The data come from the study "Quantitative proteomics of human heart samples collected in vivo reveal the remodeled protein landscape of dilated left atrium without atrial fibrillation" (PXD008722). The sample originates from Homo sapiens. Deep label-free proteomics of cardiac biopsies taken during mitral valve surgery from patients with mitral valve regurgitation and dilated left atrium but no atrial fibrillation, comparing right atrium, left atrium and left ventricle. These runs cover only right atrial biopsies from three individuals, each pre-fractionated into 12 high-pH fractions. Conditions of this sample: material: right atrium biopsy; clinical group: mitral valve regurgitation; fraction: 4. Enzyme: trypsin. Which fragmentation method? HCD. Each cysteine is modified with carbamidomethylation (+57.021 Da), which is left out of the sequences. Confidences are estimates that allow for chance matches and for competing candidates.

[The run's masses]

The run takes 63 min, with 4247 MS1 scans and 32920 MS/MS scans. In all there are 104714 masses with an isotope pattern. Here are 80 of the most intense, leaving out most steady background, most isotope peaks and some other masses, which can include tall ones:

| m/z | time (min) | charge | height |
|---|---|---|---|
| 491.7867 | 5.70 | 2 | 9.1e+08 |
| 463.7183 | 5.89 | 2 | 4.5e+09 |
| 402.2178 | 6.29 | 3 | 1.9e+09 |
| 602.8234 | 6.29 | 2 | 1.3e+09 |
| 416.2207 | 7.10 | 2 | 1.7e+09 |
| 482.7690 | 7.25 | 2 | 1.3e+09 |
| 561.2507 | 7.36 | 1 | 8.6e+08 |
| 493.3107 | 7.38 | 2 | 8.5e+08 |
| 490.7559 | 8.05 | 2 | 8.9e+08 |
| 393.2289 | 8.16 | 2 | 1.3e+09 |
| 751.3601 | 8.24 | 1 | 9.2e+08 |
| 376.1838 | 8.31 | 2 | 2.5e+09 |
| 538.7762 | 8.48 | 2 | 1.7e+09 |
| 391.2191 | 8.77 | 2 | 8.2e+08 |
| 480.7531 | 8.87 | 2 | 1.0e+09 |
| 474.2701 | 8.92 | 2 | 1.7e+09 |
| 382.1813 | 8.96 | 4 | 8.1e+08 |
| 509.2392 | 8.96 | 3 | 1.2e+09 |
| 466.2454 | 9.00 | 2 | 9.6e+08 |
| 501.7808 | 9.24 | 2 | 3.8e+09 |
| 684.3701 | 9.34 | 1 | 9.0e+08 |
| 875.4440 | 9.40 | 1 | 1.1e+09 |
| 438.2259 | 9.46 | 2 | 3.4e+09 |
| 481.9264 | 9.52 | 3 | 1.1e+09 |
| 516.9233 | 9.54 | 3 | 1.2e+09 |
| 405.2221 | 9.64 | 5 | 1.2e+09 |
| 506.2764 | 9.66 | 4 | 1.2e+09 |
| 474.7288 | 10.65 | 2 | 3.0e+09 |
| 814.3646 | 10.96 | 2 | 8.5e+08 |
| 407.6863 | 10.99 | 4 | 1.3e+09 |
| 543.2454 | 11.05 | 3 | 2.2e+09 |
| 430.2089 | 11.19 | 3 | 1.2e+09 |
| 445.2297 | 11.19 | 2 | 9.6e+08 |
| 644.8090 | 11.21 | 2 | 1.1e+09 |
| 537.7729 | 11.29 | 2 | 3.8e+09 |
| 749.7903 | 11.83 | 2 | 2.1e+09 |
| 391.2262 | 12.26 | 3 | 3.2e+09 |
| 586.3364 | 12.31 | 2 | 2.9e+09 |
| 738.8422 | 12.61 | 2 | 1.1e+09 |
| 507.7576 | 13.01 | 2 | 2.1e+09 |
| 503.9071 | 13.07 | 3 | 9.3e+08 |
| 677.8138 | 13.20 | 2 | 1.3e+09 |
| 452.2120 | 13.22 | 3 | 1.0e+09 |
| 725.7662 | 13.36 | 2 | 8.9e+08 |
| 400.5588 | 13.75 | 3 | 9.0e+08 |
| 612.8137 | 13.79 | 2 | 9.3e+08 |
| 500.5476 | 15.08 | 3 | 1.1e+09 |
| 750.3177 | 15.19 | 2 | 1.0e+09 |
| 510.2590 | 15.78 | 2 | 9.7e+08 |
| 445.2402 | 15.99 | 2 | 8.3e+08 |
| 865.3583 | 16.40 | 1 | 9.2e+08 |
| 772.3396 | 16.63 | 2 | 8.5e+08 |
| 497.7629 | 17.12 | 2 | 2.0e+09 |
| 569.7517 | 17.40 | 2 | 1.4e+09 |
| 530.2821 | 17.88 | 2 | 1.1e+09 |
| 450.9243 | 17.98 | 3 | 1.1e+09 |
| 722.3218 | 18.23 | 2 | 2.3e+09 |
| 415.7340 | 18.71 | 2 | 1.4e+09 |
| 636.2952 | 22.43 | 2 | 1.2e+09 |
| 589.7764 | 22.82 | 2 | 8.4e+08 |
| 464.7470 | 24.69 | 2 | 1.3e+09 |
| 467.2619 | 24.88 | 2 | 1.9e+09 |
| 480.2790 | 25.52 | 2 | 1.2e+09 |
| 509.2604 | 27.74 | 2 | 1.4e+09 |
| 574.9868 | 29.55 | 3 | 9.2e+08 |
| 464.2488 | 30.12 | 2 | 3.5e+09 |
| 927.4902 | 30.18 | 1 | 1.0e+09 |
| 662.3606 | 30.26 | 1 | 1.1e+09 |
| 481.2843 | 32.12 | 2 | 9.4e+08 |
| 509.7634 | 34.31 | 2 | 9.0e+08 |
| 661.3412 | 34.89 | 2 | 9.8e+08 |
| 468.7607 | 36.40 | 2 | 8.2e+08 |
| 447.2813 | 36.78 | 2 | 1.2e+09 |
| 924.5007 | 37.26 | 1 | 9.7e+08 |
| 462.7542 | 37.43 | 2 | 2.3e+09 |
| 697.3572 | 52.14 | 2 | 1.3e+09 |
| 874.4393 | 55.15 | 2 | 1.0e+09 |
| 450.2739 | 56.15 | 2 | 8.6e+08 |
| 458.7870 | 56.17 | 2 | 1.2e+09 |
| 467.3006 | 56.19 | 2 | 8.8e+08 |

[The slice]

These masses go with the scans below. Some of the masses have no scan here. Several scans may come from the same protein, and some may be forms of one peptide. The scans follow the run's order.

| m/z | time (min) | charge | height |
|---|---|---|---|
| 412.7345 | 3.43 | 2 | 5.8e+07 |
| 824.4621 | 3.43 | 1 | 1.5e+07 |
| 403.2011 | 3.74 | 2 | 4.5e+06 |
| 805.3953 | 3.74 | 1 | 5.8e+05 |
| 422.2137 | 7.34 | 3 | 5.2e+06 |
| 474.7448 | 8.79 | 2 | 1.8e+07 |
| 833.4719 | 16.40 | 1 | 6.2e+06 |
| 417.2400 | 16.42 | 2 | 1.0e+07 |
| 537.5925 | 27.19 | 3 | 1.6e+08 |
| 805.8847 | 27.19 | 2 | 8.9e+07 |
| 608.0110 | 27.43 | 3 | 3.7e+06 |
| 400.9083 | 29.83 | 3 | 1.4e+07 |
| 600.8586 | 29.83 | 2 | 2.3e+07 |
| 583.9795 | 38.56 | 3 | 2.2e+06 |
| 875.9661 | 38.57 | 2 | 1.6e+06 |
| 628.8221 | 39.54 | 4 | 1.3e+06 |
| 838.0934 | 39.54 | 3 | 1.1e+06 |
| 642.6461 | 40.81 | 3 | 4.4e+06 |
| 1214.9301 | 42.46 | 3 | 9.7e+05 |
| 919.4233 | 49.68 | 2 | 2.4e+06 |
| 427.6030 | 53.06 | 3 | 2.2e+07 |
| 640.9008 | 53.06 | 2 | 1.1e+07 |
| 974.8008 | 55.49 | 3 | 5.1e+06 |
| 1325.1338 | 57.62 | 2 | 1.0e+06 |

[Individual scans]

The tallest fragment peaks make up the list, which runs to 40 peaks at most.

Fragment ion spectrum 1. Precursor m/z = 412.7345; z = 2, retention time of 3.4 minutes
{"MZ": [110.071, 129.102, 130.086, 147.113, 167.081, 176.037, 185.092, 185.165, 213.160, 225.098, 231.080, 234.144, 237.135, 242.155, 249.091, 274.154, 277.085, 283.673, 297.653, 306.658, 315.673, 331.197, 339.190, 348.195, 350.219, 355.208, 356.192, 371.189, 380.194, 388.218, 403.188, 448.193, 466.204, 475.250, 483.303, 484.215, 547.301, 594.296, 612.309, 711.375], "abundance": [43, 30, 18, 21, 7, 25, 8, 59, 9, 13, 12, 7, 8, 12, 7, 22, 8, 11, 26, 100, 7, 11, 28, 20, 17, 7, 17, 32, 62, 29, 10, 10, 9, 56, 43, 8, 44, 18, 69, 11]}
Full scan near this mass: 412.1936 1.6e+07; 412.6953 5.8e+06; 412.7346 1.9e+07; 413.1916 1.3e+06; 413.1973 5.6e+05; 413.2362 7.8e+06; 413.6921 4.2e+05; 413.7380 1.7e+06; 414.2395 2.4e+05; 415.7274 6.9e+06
Assigned peaks: 147.113 (y1+); 234.144 (y2+); 331.197 (y3+); 388.218 (y4+); 475.250 (y5+); 612.309 (y6+); 306.658 (y6++); 711.375 (y7+); 356.192 (y7++); 213.160 (b2+); 350.219 (b3+); 129.102 (y1-H2O+); 130.086 (y1-NH3+); 371.189 (y4-NH3+); 594.296 (y6-H2O+); 297.653 (y6-H2O++); 185.165 (a2+); 167.081 (internal PS-H2O); 185.092 (internal PS); 225.098 (internal HS); 237.135 (internal VH); 110.071 (Imm-H)
Peptide: LVHSGPSK
Probability correct: 99%
Other contenders: none
From: Alpha-1-syntrophin (SNTA1, Q13424)

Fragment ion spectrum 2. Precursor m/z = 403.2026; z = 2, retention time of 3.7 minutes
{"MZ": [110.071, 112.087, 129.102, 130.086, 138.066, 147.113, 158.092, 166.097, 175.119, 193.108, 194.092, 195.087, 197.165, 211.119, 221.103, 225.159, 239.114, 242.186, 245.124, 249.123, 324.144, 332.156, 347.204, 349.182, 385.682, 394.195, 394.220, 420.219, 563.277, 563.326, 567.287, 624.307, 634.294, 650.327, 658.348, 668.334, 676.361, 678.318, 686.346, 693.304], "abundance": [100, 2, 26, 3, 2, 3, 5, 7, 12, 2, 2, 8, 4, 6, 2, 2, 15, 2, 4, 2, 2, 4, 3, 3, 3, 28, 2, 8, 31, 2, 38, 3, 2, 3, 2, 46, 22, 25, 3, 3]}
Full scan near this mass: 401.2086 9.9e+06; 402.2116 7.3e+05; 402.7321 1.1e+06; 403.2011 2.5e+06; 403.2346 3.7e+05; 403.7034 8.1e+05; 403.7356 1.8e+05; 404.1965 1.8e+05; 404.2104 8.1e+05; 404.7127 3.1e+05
Assigned peaks: 175.119 (y1+); 349.182 (y3+); 420.219 (y4+); 567.287 (y5+); 668.334 (y6+); 239.114 (b2+); 158.092 (y1-NH3+); 245.124 (y2-NH3+); 332.156 (y3-NH3+); 650.327 (y6-H2O+); 221.103 (b2-H2O+); 211.119 (a2+); 394.195 (parent-H2O++); 249.123 (internal TF); 110.071 (Imm-H); 112.087 (Imm-R-NH3)
Peptide: HTFASSR
Probability correct: 99%
Other contenders: none
From: Fibronectin type III and SPRY domain-containing protein 2 (FSD2, A1L4K1)

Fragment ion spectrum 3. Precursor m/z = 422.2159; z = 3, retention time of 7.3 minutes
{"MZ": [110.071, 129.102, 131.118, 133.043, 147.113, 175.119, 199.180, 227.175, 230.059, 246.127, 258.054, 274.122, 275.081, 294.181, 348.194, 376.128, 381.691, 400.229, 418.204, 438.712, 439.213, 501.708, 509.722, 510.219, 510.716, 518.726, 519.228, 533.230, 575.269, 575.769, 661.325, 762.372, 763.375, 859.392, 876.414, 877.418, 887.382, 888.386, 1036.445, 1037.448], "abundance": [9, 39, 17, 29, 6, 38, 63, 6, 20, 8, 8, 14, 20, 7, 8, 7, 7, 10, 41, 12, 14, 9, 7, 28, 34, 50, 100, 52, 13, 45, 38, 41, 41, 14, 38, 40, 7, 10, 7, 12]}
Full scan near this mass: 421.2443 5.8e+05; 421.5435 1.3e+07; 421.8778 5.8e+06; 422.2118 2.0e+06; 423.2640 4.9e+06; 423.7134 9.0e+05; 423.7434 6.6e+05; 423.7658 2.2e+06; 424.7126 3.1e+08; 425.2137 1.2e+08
Assigned peaks: nothing assigned
Peptide: unassigned
Seems to contain ions of: IICNTKDNER/3 at m/z 421.54, with 175.119 (y1+); 227.175 (b2+); 418.204 (y3+); 533.230 (y4+); 661.325 (y5+); 762.372 (y6+); 876.414 (y7+); 1036.445 (y8+)

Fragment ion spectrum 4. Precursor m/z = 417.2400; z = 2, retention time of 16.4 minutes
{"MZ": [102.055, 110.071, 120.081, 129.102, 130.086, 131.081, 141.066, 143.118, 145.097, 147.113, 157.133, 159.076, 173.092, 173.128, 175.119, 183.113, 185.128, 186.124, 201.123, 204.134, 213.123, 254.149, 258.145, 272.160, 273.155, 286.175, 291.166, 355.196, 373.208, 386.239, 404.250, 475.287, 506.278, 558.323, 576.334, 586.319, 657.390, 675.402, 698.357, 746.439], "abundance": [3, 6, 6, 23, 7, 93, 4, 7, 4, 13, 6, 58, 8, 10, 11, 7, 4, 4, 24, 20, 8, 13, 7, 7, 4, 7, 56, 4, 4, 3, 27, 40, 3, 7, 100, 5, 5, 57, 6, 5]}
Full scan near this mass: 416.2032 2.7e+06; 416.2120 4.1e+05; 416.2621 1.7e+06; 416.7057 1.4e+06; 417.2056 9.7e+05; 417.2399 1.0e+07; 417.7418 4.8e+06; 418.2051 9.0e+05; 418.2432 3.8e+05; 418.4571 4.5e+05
Assigned peaks: 147.113 (y1+); 204.134 (y2+); 291.166 (y3+); 404.250 (y4+); 475.287 (y5+); 746.439 (y8+); 201.123 (b2+); 272.160 (b3+); 129.102 (y1-H2O+); 130.086 (y1-NH3+); 186.124 (y2-H2O+); 273.155 (y3-H2O+); 386.239 (y4-H2O+); 183.113 (b2-H2O+); 254.149 (b3-H2O+); 173.128 (a2+); 258.145 (internal ISG)
Peptide: SLASAISGK
Probability correct: 99%
Other contenders: none
From: Tubulin monoglutamylase TTLL4 (TTLL4, Q14679)

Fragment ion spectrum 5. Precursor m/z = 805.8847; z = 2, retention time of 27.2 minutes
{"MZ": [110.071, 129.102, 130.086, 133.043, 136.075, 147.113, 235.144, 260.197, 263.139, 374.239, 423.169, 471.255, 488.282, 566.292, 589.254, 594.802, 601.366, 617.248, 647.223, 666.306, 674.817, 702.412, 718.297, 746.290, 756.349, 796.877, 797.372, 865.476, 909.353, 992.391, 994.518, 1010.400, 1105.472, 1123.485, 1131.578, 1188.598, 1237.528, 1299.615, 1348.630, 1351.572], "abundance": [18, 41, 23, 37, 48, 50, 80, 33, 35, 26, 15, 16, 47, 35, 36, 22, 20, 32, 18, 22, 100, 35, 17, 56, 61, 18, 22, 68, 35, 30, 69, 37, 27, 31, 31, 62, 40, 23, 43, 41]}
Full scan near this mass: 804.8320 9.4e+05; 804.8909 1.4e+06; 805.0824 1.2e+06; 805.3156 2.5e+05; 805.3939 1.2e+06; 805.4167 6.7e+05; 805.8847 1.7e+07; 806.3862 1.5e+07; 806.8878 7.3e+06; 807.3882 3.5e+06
Assigned peaks: 147.113 (y1+); 260.197 (y2+); 374.239 (y3+); 488.282 (y4+); 601.366 (y5+); 702.412 (y6+); 865.476 (y7+); 994.518 (y8+); 1131.578 (y9+); 566.292 (y9++); 1188.598 (y10+); 594.802 (y10++); 1348.630 (y11+); 674.817 (y11++); 756.349 (y12++); 263.139 (b2+); 423.169 (b3+); 617.248 (b5+); 746.290 (b6+); 909.353 (b7+); 1010.400 (b8+); 1123.485 (b9+); 1237.528 (b10+); 1351.572 (b11+); 129.102 (y1-H2O+); 130.086 (y1-NH3+); 471.255 (y4-NH3+); 666.306 (y11-NH3++); 992.391 (b8-H2O+); 1105.472 (b9-H2O+); 235.144 (a2+); 589.254 (a5+); 718.297 (a6+); 796.877 (parent-H2O++); 797.372 (parent-NH3++); 110.071 (Imm-H); 133.043 (Imm-C(cam)); 136.075 (Imm-Y)
Peptide: VYCGHEYTINNLK
Probability correct: 99%
Other contenders: none
From: Hydroxyacylglutathione hydrolase, mitochondrial (HAGH, Q16775)

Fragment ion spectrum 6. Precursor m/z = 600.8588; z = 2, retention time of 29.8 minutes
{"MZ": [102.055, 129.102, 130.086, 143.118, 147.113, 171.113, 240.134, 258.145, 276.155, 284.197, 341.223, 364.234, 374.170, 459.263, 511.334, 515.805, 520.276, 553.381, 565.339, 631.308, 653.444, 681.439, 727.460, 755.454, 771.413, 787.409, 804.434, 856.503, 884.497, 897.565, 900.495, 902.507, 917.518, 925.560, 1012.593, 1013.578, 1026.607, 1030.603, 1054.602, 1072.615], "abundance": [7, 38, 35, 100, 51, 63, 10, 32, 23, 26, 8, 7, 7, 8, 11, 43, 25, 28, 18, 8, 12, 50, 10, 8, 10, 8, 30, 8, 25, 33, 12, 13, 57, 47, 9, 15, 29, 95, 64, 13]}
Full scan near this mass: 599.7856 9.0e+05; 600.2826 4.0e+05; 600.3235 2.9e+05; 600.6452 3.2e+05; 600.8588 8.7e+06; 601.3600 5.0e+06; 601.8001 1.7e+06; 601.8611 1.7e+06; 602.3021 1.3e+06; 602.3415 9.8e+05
Assigned peaks: 147.113 (y1+); 276.155 (y2+); 520.276 (y4+); 804.434 (y6+); 917.518 (y7+); 459.263 (y7++); 1030.603 (y8+); 515.805 (y8++); 565.339 (y9++); 171.113 (b2+); 284.197 (b3+); 553.381 (b5+); 681.439 (b6+); 341.223 (b6++); 925.560 (b8+); 1054.602 (b9+); 129.102 (y1-H2O+); 130.086 (y1-NH3+); 258.145 (y2-H2O+); 631.308 (y5-NH3+); 787.409 (y6-NH3+); 900.495 (y7-NH3+); 1012.593 (y8-H2O+); 1013.578 (y8-NH3+); 143.118 (a2+); 653.444 (a6+); 897.565 (a8+); 1026.607 (a9+); 374.170 (internal PFE); 511.334 (internal LLRQ); 102.055 (Imm-E)
Peptide: AVLLRQPFEK
Probability correct: 99%
Other contenders: none
From: Alpha-1-syntrophin (SNTA1, Q13424)

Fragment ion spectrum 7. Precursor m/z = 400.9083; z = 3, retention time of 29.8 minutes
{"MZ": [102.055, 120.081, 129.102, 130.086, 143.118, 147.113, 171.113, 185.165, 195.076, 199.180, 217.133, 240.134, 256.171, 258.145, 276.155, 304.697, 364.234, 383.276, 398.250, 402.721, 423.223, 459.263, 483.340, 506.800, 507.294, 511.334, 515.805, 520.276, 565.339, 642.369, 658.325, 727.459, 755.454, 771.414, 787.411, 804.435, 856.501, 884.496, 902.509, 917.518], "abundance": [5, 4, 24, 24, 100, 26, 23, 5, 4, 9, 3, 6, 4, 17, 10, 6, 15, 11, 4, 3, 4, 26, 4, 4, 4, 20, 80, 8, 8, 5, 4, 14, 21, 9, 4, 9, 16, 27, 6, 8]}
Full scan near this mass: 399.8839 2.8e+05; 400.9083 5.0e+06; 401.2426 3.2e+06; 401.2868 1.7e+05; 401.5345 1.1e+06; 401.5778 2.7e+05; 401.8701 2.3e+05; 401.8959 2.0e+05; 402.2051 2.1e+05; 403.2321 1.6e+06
Same neutral mass as scan 6, at another charge and at about the same time. The peaks in common include that scan's y1+, y2+, y4+, y6+, y7+, y7++, y8++ and y9++.
Assigned peaks: 147.113 (y1+); 276.155 (y2+); 423.223 (y3+); 520.276 (y4+); 804.435 (y6+); 402.721 (y6++); 917.518 (y7+); 459.263 (y7++); 515.805 (y8++); 565.339 (y9++); 171.113 (b2+); 129.102 (y1-H2O+); 130.086 (y1-NH3+); 258.145 (y2-H2O+); 787.411 (y6-NH3+); 506.800 (y8-H2O++); 507.294 (y8-NH3++); 143.118 (a2+); 383.276 (internal LLR); 398.250 (internal LRQ); 511.334 (internal LLRQ); 102.055 (Imm-E); 120.081 (Imm-F)
Peptide: AVLLRQPFEK
Probability correct: 99%
Other contenders: none
From: Alpha-1-syntrophin (SNTA1, Q13424)

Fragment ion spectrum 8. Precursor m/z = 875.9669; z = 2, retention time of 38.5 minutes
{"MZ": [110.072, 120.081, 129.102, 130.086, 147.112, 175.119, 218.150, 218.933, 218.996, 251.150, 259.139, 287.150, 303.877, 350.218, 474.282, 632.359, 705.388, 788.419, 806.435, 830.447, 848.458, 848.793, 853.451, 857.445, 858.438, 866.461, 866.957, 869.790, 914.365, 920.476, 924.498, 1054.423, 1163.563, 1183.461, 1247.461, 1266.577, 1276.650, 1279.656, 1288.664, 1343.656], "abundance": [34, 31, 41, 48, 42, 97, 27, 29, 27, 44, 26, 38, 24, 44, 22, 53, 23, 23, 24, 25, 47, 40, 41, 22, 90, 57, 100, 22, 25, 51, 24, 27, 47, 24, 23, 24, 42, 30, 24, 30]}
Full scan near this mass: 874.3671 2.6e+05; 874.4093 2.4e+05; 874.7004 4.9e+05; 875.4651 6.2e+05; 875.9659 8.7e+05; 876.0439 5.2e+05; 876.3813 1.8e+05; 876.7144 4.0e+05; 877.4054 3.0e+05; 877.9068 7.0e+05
Assigned peaks: 175.119 (y1+); 705.388 (y7+); 806.435 (y8+); 920.476 (y9+); 1163.563 (y11+); 1276.650 (y12+); 474.282 (b4+); 830.447 (b7+); 1288.664 (b12+); 259.139 (y2-NH3+); 866.461 (parent-H2O++); 866.957 (parent-NH3++); 120.081 (Imm-F)
Peptide: GIFRINENTGSVSVTR selected as M+1
Probability correct: 90%
Other contenders: none
From: Cadherin-13 (CDH13, P55290)

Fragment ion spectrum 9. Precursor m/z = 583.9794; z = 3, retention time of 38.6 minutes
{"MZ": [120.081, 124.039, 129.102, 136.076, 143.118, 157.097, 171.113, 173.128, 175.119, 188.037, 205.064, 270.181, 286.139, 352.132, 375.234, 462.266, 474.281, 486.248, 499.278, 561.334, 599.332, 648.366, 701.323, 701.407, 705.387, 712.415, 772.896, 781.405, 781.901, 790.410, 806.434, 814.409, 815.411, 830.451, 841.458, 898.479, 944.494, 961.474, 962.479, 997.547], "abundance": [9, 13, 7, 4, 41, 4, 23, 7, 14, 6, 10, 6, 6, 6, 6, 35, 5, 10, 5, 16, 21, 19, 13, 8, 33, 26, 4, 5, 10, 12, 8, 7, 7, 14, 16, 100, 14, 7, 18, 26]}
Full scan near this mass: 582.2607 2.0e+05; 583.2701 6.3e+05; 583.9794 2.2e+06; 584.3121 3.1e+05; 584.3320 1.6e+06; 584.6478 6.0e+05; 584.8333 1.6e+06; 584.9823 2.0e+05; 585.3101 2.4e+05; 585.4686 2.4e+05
Assigned peaks: 175.119 (y1+); 375.234 (y3+); 462.266 (y4+); 561.334 (y5+); 648.366 (y6+); 705.387 (y7+); 806.434 (y8+); 790.410 (y14++); 171.113 (b2+); 474.281 (b4+); 701.407 (b6+); 830.451 (b7+); 944.494 (b8+); 781.405 (y14-H2O++); 781.901 (y14-NH3++); 143.118 (a2+); 120.081 (Imm-F)
Peptide: GIFRINENTGSVSVTR
Probability correct: 99%
Other contenders: none
From: Cadherin-13 (CDH13, P55290)

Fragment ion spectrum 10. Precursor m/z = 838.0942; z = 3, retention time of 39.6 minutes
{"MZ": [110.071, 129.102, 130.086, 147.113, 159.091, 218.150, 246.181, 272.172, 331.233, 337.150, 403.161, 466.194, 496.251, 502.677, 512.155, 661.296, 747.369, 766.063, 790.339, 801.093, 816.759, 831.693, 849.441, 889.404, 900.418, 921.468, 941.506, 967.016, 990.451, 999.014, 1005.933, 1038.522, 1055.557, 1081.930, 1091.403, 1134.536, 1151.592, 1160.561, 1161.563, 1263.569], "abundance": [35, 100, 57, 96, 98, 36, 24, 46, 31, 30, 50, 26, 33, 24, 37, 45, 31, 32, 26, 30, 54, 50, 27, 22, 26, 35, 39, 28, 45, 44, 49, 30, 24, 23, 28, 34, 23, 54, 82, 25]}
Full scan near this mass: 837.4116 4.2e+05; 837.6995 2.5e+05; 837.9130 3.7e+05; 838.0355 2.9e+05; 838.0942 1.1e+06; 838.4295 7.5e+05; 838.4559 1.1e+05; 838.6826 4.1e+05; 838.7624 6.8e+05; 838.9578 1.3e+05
Assigned peaks: 147.113 (y1+); 246.181 (y2+); 921.468 (y8+); 941.506 (y17++); 999.014 (y18++); 1055.557 (y19++); 766.063 (y20+++); 403.161 (b3+); 1151.592 (b10+); 129.102 (y1-H2O+); 130.086 (y1-NH3+); 967.016 (y18-CH4SO++); 816.759 (parent-CH4SO+++); 110.071 (Imm-H); 159.091 (Imm-W)
Peptide: TDWLDGKHVVFGHVKEGM(ox)DVVK
Probability correct: 90%
Other contenders: none
From: Peptidyl-prolyl cis-trans isomerase F, mitochondrial (PPIF, P30405)

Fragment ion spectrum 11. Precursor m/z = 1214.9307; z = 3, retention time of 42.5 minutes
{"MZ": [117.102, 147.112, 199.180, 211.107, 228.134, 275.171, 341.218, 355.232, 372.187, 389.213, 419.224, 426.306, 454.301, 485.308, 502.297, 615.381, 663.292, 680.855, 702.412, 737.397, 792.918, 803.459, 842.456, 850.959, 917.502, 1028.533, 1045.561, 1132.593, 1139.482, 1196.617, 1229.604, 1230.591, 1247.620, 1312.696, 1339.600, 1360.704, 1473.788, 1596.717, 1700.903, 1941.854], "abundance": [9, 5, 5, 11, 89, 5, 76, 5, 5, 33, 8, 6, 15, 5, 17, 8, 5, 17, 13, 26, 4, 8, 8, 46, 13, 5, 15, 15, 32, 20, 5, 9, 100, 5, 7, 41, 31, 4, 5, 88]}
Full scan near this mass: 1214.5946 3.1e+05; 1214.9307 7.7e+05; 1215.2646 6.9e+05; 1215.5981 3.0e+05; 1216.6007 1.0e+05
Assigned peaks: nothing assigned
Peptide: unknown

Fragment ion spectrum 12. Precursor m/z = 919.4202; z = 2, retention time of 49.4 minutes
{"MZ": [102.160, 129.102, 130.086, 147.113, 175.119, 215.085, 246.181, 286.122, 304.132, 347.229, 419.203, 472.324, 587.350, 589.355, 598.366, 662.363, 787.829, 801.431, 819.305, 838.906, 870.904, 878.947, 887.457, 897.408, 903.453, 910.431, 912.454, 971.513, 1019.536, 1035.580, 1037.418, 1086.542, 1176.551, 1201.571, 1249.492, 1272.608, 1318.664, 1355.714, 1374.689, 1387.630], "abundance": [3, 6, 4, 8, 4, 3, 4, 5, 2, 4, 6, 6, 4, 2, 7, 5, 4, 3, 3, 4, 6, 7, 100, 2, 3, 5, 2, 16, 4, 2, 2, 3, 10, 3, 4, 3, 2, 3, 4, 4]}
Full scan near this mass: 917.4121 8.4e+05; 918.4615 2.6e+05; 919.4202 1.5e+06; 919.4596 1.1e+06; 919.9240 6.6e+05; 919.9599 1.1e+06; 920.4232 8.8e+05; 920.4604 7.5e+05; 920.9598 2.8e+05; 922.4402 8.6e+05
Assigned peaks: 175.119 (y1+); 472.324 (y4+); 587.350 (y5+); 971.513 (y9+); 1086.542 (y10+); 1201.571 (y11+); 1272.608 (y12+); 1387.630 (y13+); 304.132 (b3+); 215.085 (b2-H2O+); 286.122 (b3-H2O+)
Peptide: MTAFDADDPATDN(deam)ALLR
Probability correct: 99%
Other contenders: none
From: Cadherin-13 (CDH13, P55290)

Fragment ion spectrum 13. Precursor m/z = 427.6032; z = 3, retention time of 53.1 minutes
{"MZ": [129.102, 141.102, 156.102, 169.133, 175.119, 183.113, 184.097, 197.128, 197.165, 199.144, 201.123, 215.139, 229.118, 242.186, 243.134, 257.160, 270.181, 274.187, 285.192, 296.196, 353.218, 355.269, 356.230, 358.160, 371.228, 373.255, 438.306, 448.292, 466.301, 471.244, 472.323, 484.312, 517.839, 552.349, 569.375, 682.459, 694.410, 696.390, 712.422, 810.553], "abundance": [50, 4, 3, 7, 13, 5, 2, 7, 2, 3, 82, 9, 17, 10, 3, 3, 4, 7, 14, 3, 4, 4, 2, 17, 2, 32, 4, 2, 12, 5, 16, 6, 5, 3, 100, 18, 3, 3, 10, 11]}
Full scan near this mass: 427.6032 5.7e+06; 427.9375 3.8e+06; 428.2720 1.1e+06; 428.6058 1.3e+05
Assigned peaks: 175.119 (y1+); 274.187 (y2+); 373.255 (y3+); 472.323 (y4+); 569.375 (y5+); 285.192 (y5++); 682.459 (y6+); 810.553 (y7+); 229.118 (b2+); 358.160 (b3+); 471.244 (b4+); 712.422 (b6+); 257.160 (y2-NH3+); 356.230 (y3-NH3+); 552.349 (y5-NH3+); 517.839 (y9-H2O++); 694.410 (b6-H2O+); 201.123 (a2+); 169.133 (internal PV-CO); 197.128 (internal PV); 199.144 (internal VV); 215.139 (internal LE-CO); 242.186 (internal IK); 243.134 (internal LE); 296.196 (internal PVV); 353.218 (internal EIK-H2O); 355.269 (internal IKI); 371.228 (internal EIK); 438.306 (internal KIPV); 484.312 (internal LEIK)
Peptide: DLEIKIPVVVR
Probability correct: 99%
Other contenders: none
From: Succinate--CoA ligase [ADP-forming] subunit beta, mitochondrial (SUCLA2, Q9P2R7)

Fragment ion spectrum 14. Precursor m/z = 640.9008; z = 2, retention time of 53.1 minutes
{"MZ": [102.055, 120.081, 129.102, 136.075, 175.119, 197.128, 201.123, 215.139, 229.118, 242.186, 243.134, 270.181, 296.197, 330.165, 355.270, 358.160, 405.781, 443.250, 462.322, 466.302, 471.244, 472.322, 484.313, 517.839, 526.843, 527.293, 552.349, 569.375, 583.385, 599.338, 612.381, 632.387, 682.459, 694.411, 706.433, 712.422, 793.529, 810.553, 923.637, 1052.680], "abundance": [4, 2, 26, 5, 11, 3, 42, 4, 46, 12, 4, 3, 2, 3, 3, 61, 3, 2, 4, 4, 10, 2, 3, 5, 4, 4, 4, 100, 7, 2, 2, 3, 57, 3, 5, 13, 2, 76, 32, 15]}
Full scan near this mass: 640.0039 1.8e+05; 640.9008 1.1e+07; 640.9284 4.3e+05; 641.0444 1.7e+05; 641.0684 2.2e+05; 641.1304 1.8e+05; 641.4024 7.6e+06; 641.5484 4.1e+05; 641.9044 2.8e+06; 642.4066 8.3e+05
Same neutral mass as scan 13, in a different charge state and at about the same time. The peaks in common include scan 13's b3+, b4+, b6+, y1+, y4+, y5+, y6+ and y7+.
Assigned peaks: 175.119 (y1+); 472.322 (y4+); 569.375 (y5+); 682.459 (y6+); 810.553 (y7+); 405.781 (y7++); 923.637 (y8+); 462.322 (y8++); 1052.680 (y9+); 526.843 (y9++); 583.385 (y10++); 229.118 (b2+); 358.160 (b3+); 471.244 (b4+); 599.338 (b5+); 712.422 (b6+); 552.349 (y5-NH3+); 793.529 (y7-NH3+); 517.839 (y9-H2O++); 694.411 (b6-H2O+); 201.123 (a2+); 330.165 (a3+); 443.250 (a4+); 632.387 (parent-NH3++); 197.128 (internal PV); 215.139 (internal LE-CO); 242.186 (internal IK); 243.134 (internal LE); 296.197 (internal PVV); 355.270 (internal IKI); 484.313 (internal LEIK); 102.055 (Imm-E)
Peptide: DLEIKIPVVVR
Probability correct: 99%
Other contenders: none
From: Succinate--CoA ligase [ADP-forming] subunit beta, mitochondrial (SUCLA2, Q9P2R7)

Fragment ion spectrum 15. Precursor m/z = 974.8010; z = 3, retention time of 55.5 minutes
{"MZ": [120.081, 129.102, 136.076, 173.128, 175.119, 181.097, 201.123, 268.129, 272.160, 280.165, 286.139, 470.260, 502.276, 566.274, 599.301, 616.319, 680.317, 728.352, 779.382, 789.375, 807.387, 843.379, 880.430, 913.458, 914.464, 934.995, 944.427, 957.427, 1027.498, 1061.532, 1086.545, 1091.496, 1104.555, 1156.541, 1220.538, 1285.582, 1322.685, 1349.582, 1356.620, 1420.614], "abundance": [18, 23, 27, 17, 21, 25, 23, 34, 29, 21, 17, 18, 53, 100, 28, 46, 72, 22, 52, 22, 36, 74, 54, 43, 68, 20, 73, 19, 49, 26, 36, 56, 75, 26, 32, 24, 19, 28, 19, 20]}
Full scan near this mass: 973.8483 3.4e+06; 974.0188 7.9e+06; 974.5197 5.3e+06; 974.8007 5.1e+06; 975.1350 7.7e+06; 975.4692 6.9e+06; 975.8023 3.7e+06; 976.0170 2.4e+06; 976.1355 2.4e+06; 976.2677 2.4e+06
Assigned peaks: 175.119 (y1+); 566.274 (y4+); 680.317 (y5+); 843.379 (y6+); 944.427 (y7+); 1091.496 (y8+); 1220.538 (y9+); 1349.582 (y10+); 1420.614 (y11+); 807.387 (b7+); 1104.555 (b10+); 502.276 (y4-CH4SO+); 616.319 (y5-CH4SO+); 779.382 (y6-CH4SO+); 880.430 (y7-CH4SO+); 1027.498 (y8-CH4SO+); 1156.541 (y9-CH4SO+); 1285.582 (y10-CH4SO+); 1356.620 (y11-CH4SO+); 789.375 (b7-H2O+); 1086.545 (b10-H2O+); 173.128 (internal SI-CO); 201.123 (internal SI); 268.129 (internal PST-H2O); 286.139 (internal PST); 470.260 (internal PSTLA); 599.301 (internal PSTLAE); 120.081 (Imm-F); 136.076 (Imm-Y)
Peptide: EKYSIGEPTVPSTLAEEFTYNPFM(ox)R
Probability correct: 90%
Other contenders: none
From: Hydroxyacylglutathione hydrolase, mitochondrial (HAGH, Q16775)

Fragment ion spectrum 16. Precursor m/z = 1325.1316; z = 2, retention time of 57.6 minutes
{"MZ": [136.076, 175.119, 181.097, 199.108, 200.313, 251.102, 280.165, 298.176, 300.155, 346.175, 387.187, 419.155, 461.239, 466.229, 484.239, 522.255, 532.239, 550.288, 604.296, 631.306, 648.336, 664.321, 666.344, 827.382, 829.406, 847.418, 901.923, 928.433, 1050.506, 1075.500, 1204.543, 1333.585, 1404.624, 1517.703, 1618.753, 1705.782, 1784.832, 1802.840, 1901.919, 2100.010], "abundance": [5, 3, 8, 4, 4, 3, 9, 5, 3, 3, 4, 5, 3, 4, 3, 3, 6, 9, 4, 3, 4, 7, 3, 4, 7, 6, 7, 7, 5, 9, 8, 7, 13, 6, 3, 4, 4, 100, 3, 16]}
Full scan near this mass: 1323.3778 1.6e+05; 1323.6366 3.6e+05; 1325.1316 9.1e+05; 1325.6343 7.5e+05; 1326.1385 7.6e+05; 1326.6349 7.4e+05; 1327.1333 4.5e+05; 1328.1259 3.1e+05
Assigned peaks: 175.119 (y1+); 664.321 (y5+); 827.382 (y6+); 928.433 (y7+); 1075.500 (y8+); 1204.543 (y9+); 1333.585 (y10+); 1404.624 (y11+); 1517.703 (y12+); 1618.753 (y13+); 1705.782 (y14+); 1802.840 (y15+); 901.923 (y15++); 1901.919 (y16+); 1050.506 (y18++); 251.102 (b2+); 847.418 (b8+); 1784.832 (y15-H2O+); 346.175 (b3-H2O+); 532.239 (b5-H2O+); 829.406 (b8-H2O+); 181.097 (internal PT-H2O); 199.108 (internal PT); 280.165 (internal PTV-H2O); 298.176 (internal PTV); 300.155 (internal IGE); 387.187 (internal SIGE); 136.076 (Imm-Y)
Peptide: YSIGEPTVPSTLAEEFTYNPFMR
Probability correct: 99%
Other contenders: none
From: Hydroxyacylglutathione hydrolase, mitochondrial (HAGH, Q16775)

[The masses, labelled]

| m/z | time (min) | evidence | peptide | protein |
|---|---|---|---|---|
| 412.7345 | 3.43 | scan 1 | LVHSGPSK | SNTA1 |
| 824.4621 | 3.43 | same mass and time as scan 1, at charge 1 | LVHSGPSK | SNTA1 |
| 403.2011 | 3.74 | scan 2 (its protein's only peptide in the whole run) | HTFASSR | FSD2 (rests on one peptide) |
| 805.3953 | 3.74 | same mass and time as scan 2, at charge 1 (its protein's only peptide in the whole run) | HTFASSR | FSD2 (rests on one peptide) |
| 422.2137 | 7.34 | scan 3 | unassigned | - |
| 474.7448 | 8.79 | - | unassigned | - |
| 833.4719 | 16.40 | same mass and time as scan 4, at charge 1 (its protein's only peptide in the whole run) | SLASAISGK | TTLL4 (rests on one peptide) |
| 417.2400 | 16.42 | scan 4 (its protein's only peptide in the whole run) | SLASAISGK | TTLL4 (rests on one peptide) |
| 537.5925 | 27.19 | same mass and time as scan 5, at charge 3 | VYCGHEYTINNLK | HAGH |
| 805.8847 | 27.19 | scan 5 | VYCGHEYTINNLK | HAGH |
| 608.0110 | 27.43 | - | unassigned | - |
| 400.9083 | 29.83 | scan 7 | AVLLRQPFEK | SNTA1 |
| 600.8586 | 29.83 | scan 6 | AVLLRQPFEK | SNTA1 |
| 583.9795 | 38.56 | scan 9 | GIFRINENTGSVSVTR | CDH13 |
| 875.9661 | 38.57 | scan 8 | GIFRINENTGSVSVTR selected as M+1 | CDH13 |
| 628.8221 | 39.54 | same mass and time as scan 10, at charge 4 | TDWLDGKHVVFGHVKEGM(ox)DVVK | PPIF |
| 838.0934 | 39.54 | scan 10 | TDWLDGKHVVFGHVKEGM(ox)DVVK | PPIF |
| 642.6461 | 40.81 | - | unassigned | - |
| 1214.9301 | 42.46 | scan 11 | unassigned | - |
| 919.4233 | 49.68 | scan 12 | MTAFDADDPATDN(deam)ALLR | CDH13 |
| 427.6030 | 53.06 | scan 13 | DLEIKIPVVVR | SUCLA2 |
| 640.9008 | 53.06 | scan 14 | DLEIKIPVVVR | SUCLA2 |
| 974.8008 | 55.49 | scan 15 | EKYSIGEPTVPSTLAEEFTYNPFM(ox)R | HAGH |
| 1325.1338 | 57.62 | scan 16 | YSIGEPTVPSTLAEEFTYNPFMR | HAGH |

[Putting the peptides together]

- Scans 1, 6 and 7: 2 peptides of Alpha-1-syntrophin (SNTA1, Q13424). These scans cover residues 348-355 and 443-452 of its 505 residues.
- Scans 5, 15 and 16: 3 peptides of Hydroxyacylglutathione hydrolase, mitochondrial (HAGH, Q16775). These scans cover residues 217-229 and 250-274 of its 308 residues.
- Scans 8, 9 and 12: 2 peptides of Cadherin-13 (CDH13, P55290). These scans cover residues 186-201 and 267-283 of its 713 residues.